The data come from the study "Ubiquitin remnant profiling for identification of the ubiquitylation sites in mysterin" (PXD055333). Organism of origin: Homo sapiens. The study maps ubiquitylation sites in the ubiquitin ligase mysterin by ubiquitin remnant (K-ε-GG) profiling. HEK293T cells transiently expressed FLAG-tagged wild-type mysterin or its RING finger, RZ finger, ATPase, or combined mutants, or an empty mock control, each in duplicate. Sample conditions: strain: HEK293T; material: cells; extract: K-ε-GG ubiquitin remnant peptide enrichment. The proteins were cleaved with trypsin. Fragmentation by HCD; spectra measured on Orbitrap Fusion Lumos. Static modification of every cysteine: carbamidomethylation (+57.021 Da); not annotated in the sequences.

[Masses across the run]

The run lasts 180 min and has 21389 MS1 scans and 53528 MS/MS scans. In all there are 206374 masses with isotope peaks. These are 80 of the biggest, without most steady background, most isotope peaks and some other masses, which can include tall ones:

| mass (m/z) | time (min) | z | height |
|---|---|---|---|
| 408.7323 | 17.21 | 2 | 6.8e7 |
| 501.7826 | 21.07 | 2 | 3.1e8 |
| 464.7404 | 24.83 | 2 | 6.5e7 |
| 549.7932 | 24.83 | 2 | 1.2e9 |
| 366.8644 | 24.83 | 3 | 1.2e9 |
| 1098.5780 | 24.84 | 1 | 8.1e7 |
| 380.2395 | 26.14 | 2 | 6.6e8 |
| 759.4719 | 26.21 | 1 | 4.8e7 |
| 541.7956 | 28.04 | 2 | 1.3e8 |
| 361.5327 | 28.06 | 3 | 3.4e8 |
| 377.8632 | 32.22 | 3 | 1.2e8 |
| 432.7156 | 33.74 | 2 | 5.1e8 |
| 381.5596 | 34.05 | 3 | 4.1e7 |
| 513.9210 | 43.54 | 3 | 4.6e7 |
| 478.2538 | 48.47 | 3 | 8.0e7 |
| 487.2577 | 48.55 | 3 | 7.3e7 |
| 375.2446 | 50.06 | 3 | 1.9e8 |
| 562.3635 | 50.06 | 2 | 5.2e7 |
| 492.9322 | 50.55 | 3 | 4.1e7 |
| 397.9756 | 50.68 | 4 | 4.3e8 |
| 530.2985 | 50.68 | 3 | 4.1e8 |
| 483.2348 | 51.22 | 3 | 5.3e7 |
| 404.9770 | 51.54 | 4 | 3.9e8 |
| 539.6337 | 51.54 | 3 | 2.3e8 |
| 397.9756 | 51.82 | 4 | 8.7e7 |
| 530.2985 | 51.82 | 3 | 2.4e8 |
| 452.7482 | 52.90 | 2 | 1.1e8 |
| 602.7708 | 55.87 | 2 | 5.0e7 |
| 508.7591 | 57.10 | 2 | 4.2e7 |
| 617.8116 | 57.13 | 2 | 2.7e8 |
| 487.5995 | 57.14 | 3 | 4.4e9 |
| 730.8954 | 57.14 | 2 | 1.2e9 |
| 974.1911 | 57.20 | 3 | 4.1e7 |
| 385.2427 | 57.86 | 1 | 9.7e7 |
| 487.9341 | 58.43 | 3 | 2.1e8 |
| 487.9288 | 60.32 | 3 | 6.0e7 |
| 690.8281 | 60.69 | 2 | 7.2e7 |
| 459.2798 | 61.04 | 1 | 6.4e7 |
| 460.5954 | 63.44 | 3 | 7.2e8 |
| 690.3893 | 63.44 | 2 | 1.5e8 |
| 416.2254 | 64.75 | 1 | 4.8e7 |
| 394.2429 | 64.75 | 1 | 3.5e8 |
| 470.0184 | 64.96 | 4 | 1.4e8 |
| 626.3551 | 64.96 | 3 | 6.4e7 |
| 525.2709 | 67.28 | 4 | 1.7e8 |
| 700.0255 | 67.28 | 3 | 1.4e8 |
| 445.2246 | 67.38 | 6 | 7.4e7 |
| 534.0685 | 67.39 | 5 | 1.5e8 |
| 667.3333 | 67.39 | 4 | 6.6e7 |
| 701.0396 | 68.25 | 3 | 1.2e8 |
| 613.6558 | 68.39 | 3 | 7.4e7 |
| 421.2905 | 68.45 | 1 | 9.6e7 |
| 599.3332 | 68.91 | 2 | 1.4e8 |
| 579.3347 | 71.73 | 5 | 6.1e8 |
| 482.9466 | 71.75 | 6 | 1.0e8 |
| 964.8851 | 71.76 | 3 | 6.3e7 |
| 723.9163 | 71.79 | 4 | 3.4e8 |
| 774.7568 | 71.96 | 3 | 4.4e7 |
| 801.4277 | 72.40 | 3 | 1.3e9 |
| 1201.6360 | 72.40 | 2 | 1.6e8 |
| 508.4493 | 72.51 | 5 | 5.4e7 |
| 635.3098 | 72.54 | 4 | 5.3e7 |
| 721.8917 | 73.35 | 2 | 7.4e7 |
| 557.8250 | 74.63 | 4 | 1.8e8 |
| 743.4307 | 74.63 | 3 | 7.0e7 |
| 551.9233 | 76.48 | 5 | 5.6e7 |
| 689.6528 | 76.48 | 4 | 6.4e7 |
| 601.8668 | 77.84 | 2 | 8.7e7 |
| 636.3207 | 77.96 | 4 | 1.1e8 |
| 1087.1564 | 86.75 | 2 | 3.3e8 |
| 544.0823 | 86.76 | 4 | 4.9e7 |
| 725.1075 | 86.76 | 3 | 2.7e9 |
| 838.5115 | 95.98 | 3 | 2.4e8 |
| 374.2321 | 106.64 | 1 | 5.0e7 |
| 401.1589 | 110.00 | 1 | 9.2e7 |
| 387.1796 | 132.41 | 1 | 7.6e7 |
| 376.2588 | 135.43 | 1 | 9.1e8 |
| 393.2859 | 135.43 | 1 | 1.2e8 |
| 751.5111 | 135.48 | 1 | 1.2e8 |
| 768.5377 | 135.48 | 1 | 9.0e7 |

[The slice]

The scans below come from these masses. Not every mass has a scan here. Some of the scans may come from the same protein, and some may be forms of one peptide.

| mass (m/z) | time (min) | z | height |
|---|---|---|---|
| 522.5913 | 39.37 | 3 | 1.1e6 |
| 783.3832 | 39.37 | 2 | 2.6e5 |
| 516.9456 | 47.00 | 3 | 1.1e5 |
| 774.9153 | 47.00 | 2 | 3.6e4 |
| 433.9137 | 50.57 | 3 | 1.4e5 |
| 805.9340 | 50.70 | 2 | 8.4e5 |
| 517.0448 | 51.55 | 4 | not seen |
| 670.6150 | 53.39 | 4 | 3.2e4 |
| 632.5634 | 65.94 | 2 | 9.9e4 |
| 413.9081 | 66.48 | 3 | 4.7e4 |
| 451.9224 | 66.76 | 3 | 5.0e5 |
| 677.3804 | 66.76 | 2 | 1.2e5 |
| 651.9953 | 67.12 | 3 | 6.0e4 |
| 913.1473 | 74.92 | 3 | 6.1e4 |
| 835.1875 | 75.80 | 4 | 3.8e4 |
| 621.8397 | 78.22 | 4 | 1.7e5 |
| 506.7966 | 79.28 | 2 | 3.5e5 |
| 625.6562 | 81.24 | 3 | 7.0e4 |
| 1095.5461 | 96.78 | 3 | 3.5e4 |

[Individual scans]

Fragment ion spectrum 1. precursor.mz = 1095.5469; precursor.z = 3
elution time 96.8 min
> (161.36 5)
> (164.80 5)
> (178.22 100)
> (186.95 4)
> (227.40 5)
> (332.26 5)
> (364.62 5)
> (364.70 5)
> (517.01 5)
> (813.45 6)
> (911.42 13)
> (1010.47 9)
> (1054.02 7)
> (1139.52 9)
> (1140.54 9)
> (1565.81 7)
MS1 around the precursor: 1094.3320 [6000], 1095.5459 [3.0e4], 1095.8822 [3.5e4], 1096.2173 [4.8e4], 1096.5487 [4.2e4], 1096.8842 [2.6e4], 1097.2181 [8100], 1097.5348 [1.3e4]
Top candidate: ELFSNLQEFAGPSGK[GG]LSLLEVGCGTGANFK (tentative)
From: Thiol S-methyltransferase TMT1A (TMT1A, Q9H8H3), if the peptide is right
Fragment annotation:
y9: 911.42
y10: 1010.47
y11: 1139.52
y15: 1565.81

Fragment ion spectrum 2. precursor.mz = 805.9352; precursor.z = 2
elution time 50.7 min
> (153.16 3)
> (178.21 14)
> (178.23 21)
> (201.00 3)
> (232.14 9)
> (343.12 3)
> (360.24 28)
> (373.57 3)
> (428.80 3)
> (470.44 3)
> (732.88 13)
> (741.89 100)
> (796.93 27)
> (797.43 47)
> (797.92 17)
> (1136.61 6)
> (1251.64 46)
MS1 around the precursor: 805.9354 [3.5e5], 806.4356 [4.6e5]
Top candidate: unknown

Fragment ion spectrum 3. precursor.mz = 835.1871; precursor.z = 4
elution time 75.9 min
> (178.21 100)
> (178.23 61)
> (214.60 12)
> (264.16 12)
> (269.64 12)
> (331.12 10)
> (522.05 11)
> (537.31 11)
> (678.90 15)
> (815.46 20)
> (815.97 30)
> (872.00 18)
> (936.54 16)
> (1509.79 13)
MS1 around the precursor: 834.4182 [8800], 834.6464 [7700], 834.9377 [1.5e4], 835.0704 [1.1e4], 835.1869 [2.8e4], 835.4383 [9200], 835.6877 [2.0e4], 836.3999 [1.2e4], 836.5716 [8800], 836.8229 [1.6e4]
Top candidate: ALK[GG]HMDGGQIDGQEITATAVLAPWPRPPPR at M+1 (tentative)
From: RNA-binding protein with serine-rich domain 1 (RNPS1, Q15287), if the peptide is right
Fragment annotation:
y9 2+: 537.31
y12 2+: 678.90
y15 2+: 815.46
y16 2+: 872.00
y17 2+: 936.54
y15 2+ isotope: 815.97

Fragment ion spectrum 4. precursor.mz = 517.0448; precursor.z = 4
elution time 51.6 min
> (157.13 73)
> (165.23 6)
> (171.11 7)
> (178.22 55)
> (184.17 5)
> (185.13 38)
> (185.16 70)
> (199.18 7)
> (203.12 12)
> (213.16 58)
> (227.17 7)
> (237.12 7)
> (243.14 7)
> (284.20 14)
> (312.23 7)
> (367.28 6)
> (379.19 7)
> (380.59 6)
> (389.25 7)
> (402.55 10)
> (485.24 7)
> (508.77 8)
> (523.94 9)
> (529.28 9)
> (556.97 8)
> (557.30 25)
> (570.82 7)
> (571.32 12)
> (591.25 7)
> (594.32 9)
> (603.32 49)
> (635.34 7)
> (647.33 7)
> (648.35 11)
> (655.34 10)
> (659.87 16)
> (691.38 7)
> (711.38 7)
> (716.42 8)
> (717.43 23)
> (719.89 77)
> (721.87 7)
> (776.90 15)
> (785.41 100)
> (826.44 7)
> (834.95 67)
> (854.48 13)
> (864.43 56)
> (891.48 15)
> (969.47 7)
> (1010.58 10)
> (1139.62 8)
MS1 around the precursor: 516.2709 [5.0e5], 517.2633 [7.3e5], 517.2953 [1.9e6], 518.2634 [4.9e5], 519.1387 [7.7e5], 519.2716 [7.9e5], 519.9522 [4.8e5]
Top candidate: ALVIVMGK[GG]EGVHGGTLNKK (confident)
From: Isoform IIb of Profilin-2 (PFN2, P35080-2)
Fragment annotation:
y3: 389.25
y7: 717.43
y8: 854.48
y10: 1010.58
y11: 1139.62
y12 2+: 691.38
y13 2+: 719.89
y14 2+: 785.41
y14 3+: 523.94
y15 2+: 834.95
y15 3+: 556.97
y16 2+: 891.48
b2: 185.13
b3: 284.20
y13-NH3 2+: 711.38
y14-NH3 2+: 776.90
y15-NH3 2+: 826.44
a2: 157.13
internal-LV-CO: 185.16
internal-LV: 213.16
internal-NK: 243.14
internal-VIV: 312.23

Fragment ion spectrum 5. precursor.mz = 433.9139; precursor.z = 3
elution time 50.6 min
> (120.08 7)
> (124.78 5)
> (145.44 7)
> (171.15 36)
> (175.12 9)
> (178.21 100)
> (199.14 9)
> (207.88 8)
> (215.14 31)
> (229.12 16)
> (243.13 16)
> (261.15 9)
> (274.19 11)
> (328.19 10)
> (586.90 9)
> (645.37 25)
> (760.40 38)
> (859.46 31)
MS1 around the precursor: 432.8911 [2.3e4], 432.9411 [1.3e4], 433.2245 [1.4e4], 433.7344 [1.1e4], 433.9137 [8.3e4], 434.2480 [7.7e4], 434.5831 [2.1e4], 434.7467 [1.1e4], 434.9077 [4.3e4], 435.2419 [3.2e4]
Top candidate: VVEIVDEK[GG]VR (confident)
From: La-related protein 1 (LARP1, Q6PKG0)
Fragment annotation:
y1: 175.12
y2: 274.19
y4: 645.37
y5: 760.40
y6: 859.46
b2: 199.14
b3: 328.19
a2: 171.15
internal-EI-CO: 215.14
internal-VE: 229.12
internal-EI: 243.13

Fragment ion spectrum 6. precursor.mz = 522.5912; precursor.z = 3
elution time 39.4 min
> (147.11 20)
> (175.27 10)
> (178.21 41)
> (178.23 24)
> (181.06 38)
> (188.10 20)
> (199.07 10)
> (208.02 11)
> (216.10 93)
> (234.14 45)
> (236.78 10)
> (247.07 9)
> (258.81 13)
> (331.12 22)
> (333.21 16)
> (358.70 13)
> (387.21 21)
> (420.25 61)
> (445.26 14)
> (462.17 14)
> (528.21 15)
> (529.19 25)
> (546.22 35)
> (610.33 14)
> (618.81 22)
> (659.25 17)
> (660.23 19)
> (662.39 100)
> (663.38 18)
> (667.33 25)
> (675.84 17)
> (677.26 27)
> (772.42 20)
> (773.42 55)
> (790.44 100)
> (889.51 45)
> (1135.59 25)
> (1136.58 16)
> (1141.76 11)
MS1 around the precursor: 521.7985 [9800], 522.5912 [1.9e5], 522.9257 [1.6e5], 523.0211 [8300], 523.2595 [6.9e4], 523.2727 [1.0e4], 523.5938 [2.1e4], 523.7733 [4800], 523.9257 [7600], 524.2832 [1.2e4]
Top candidate: SQNTDMVQK[GG]SVSK (confident)
From: Clathrin interactor 1 (CLINT1, Q14677)
Fragment annotation:
y1: 147.11
y2: 234.14
y3: 333.21
y4: 420.25
y5: 662.39
y6: 790.44
y7: 889.51
y7 2+: 445.26
y9: 1135.59
y10 2+: 618.81
y11 2+: 675.84
b2: 216.10
b5: 546.22
b6: 677.26
y6-H2O: 772.42
y6-NH3: 773.42
y6-NH3 2+: 387.21
y11-NH3 2+: 667.33
b2-NH3: 199.07
b5-H2O: 528.21
b5-NH3: 529.19
b6-H2O: 659.25
b6-NH3: 660.23
a2: 188.10
internal-DM: 247.07
internal-NTD: 331.12
internal-NTDM: 462.17

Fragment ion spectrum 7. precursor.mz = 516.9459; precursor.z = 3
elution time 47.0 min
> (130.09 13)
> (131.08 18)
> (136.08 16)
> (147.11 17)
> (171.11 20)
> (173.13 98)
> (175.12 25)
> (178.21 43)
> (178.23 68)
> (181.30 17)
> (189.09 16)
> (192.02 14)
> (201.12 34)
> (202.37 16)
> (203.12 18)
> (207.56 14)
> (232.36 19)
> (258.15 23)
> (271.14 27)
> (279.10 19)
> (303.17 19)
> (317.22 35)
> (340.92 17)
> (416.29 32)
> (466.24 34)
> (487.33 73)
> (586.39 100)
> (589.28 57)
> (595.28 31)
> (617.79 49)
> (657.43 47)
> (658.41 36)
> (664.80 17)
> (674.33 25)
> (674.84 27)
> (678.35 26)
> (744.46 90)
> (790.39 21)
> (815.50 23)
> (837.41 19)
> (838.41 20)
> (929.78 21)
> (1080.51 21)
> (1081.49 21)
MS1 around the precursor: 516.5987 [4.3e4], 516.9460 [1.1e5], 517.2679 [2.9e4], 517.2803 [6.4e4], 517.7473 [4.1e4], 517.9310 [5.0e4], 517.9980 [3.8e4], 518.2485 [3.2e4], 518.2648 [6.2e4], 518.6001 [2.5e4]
Top candidate: TSK[GG]DTSASAVAVGLK (confident)
From: Trifunctional enzyme subunit alpha, mitochondrial (HADHA, P40939)
Fragment annotation:
y1: 147.11
y3: 317.22
y4: 416.29
y5: 487.33
y6: 586.39
y7: 657.43
y8: 744.46
y9: 815.50
b2: 189.09
y1-NH3: 130.09

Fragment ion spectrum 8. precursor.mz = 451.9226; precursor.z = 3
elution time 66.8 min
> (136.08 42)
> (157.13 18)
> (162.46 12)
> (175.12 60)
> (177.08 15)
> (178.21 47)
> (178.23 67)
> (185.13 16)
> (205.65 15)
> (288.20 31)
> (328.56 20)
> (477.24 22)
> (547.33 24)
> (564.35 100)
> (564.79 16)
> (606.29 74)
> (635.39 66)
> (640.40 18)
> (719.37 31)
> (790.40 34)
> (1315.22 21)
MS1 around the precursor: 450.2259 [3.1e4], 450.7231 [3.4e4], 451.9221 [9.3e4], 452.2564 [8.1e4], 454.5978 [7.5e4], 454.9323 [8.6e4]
Top candidate: K[GG]AYELALYLR (confident)
From: Isoform IIb of Profilin-2 (PFN2, P35080-2)
Fragment annotation:
y1: 175.12
y2: 288.20
y4: 564.35
y5: 635.39
b3: 477.24
b4: 606.29
b5: 719.37
b6: 790.40
y4-NH3: 547.33
internal-LA-CO: 157.13
internal-LA: 185.13
immonium Y: 136.08

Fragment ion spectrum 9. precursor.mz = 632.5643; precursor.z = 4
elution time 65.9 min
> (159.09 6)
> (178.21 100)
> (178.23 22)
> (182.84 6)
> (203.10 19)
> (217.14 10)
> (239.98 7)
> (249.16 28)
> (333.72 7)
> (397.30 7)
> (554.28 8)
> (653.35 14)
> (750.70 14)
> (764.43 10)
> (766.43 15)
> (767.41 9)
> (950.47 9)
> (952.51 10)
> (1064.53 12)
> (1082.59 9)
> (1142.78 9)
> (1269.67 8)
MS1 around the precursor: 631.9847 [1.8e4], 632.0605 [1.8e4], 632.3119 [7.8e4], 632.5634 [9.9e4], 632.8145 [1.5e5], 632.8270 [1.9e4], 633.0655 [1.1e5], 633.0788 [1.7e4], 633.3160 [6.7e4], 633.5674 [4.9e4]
Top candidate: YIGTGHADTTK[GG]WEWLVNQHR at M+1 (fairly confident)
From: Splicing factor 3B subunit 5 (SF3B5, Q9BWJ5)
Fragment annotation:
y4: 554.28
y5: 653.35
y6: 766.43
y7: 952.51
y18 3+: 750.70
y8-NH3: 1064.53
a2: 249.16
immonium W: 159.09

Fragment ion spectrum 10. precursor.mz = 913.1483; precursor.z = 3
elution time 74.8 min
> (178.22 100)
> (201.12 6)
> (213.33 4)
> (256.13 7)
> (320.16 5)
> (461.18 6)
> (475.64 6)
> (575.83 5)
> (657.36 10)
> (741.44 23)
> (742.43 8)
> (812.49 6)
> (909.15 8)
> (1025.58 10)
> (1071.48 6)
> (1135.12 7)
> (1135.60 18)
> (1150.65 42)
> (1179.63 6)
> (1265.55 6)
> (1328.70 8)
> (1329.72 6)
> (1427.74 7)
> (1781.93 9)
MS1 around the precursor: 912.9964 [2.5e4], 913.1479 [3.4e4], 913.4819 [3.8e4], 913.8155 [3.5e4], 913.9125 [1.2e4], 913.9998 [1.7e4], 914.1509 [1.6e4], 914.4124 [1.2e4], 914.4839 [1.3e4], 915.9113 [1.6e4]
Top candidate: VNPASPSGVFPASVVSSEGQVPNLK[GG]R (tentative)
From: tRNA wybutosine-synthesizing protein 4 (LCMT2, O60294), if the peptide is right
Fragment annotation:
y5: 741.44
y8: 1025.58
y11: 1328.70
y12: 1427.74
y16: 1781.93
y21 2+: 1135.12
internal-PAS: 256.13

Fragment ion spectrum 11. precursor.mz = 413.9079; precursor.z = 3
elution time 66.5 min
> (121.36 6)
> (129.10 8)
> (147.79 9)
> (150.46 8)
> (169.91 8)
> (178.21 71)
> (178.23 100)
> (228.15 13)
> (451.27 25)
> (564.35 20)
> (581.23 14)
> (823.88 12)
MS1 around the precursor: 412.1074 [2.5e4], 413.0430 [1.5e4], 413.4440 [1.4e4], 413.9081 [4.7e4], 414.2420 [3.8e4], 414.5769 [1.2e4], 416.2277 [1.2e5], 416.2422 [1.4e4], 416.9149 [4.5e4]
Top candidate: KAYELALYLR (tentative)
From: Isoform IIb of Profilin-2 (PFN2, P35080-2), if the peptide is right
Fragment annotation:
y3: 451.27
y4: 564.35

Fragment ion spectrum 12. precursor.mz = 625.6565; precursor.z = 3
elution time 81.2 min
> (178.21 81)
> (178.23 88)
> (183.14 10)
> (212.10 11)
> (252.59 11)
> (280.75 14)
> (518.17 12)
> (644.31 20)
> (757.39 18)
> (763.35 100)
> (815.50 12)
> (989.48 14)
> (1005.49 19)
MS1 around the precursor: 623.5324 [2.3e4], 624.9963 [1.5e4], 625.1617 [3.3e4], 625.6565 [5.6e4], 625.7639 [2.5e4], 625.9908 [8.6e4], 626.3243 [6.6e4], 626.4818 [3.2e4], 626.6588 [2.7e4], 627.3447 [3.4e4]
Top candidate: CEILQLLK[GG]PMCEVK (fairly confident)
From: Serine-protein kinase ATM (ATM, Q13315)
Fragment annotation:
y6: 763.35
y7: 1005.49
b5: 644.31
b6: 757.39
internal-PMCE: 518.17

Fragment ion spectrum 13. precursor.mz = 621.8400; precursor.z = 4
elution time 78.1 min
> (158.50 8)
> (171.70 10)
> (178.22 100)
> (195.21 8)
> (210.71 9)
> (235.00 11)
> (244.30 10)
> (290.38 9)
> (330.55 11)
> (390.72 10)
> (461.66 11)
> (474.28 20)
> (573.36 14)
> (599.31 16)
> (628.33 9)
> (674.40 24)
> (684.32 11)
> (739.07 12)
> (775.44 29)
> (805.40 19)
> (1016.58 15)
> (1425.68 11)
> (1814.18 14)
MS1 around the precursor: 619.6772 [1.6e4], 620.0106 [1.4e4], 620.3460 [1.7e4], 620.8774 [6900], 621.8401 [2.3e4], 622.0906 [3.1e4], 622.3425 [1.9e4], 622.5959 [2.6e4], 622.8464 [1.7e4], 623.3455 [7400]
Top candidate: ASLPTLGFTHFQPAQLTTVGK[GG]R (tentative)
From: Adenylosuccinate lyase (ADSL, P30566), if the peptide is right
Fragment annotation:
y3: 474.28
y4: 573.36
y5: 674.40
y6: 775.44
y8: 1016.58

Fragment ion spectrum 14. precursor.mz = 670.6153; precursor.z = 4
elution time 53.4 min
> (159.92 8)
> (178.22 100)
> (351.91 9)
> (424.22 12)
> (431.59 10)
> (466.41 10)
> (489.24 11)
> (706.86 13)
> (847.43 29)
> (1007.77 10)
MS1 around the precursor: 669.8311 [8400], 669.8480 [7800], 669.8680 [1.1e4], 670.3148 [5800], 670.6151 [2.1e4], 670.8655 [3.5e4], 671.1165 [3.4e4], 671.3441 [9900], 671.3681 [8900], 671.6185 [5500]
Top candidate: SAK[GG]IVVHLHPAPPNKEPGPFQSSK (tentative)
From: Vacuolar protein-sorting-associated protein 36 (VPS36, Q86VN1), if the peptide is right
Fragment annotation:
y8: 847.43
y8 2+: 424.22
y13 2+: 706.86

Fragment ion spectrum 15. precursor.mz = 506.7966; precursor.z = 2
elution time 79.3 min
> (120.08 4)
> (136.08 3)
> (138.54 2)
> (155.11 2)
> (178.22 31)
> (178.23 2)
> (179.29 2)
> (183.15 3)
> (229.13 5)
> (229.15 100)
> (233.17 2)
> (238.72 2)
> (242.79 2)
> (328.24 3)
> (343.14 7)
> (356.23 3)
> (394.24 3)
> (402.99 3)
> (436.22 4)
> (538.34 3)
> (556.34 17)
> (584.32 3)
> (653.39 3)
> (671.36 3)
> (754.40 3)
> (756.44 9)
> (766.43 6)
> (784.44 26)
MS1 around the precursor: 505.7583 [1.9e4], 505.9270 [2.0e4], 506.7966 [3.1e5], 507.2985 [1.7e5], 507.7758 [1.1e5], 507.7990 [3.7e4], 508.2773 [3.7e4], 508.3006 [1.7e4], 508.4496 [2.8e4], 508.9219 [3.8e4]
Top candidate: K[GG]LSLPMPI (confident)
From: ER lumen protein-retaining receptor 3 (KDELR3, O43731)
Fragment annotation:
y2: 229.15
b2: 356.23
b4: 556.34
b5: 653.39
b6: 784.44
b4-H2O: 538.34
b6-H2O: 766.43
a2: 328.24
a6: 756.44

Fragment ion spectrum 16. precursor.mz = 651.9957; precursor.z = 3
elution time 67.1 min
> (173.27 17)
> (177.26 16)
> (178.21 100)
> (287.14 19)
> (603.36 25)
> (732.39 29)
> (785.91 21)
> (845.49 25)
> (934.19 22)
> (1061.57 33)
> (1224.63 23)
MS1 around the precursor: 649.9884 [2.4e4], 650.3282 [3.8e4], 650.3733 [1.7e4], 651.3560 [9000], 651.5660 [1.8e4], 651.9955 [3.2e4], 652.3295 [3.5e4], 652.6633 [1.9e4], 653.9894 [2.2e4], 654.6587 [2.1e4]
Top candidate: ATNVVMNYSEIESK[GG]VR (fairly confident)
From: Clathrin interactor 1 (CLINT1, Q14677)
Fragment annotation:
y4: 603.36
y6: 845.49
y8: 1061.57
y9: 1224.63
b3: 287.14

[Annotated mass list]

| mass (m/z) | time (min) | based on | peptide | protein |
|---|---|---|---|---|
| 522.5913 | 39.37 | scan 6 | SQNTDMVQK[GG]SVSK | CLINT1 |
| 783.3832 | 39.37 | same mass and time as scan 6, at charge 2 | SQNTDMVQK[GG]SVSK | CLINT1 |
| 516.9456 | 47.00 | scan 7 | TSK[GG]DTSASAVAVGLK | HADHA |
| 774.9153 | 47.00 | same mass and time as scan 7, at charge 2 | TSK[GG]DTSASAVAVGLK | HADHA |
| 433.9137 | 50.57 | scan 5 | VVEIVDEK[GG]VR | LARP1 |
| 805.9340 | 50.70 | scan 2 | not assigned | - |
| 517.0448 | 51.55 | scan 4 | ALVIVMGK[GG]EGVHGGTLNKK | PFN2 |
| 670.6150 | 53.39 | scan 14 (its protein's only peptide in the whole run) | SAK[GG]IVVHLHPAPPNKEPGPFQSSK (uncertain) | VPS36, if the peptide is right (rests on one peptide) |
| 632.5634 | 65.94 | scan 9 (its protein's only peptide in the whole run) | YIGTGHADTTK[GG]WEWLVNQHR at M+1 | SF3B5 (rests on one peptide) |
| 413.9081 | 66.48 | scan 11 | KAYELALYLR (uncertain) | PFN2, if the peptide is right |
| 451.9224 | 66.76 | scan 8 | K[GG]AYELALYLR | PFN2 |
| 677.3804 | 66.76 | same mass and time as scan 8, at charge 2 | K[GG]AYELALYLR | PFN2 |
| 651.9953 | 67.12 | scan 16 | ATNVVMNYSEIESK[GG]VR | CLINT1 |
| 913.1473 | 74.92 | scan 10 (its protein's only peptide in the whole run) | VNPASPSGVFPASVVSSEGQVPNLK[GG]R (uncertain) | LCMT2, if the peptide is right (rests on one peptide) |
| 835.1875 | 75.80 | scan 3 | ALK[GG]HMDGGQIDGQEITATAVLAPWPRPPPR at M+1 (uncertain) | RNPS1, if the peptide is right |
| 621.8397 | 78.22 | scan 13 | ASLPTLGFTHFQPAQLTTVGK[GG]R (uncertain) | ADSL, if the peptide is right |
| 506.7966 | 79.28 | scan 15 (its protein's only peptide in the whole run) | K[GG]LSLPMPI | KDELR3 (rests on one peptide) |
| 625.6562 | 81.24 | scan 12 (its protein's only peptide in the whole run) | CEILQLLK[GG]PMCEVK | ATM (rests on one peptide) |
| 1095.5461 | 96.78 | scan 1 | ELFSNLQEFAGPSGK[GG]LSLLEVGCGTGANFK (uncertain) | TMT1A, if the peptide is right |

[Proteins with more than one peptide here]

- Scans 4 and 8: 2 peptides of Isoform IIb of Profilin-2 (PFN2, P35080-2). These scans cover residues 109-136 of its 140 residues. Scan 11 may belong here too.
- Scans 6 and 16: 2 peptides of Clathrin interactor 1 (CLINT1, Q14677). These scans cover residues 14-29 and 459-471 of its 625 residues.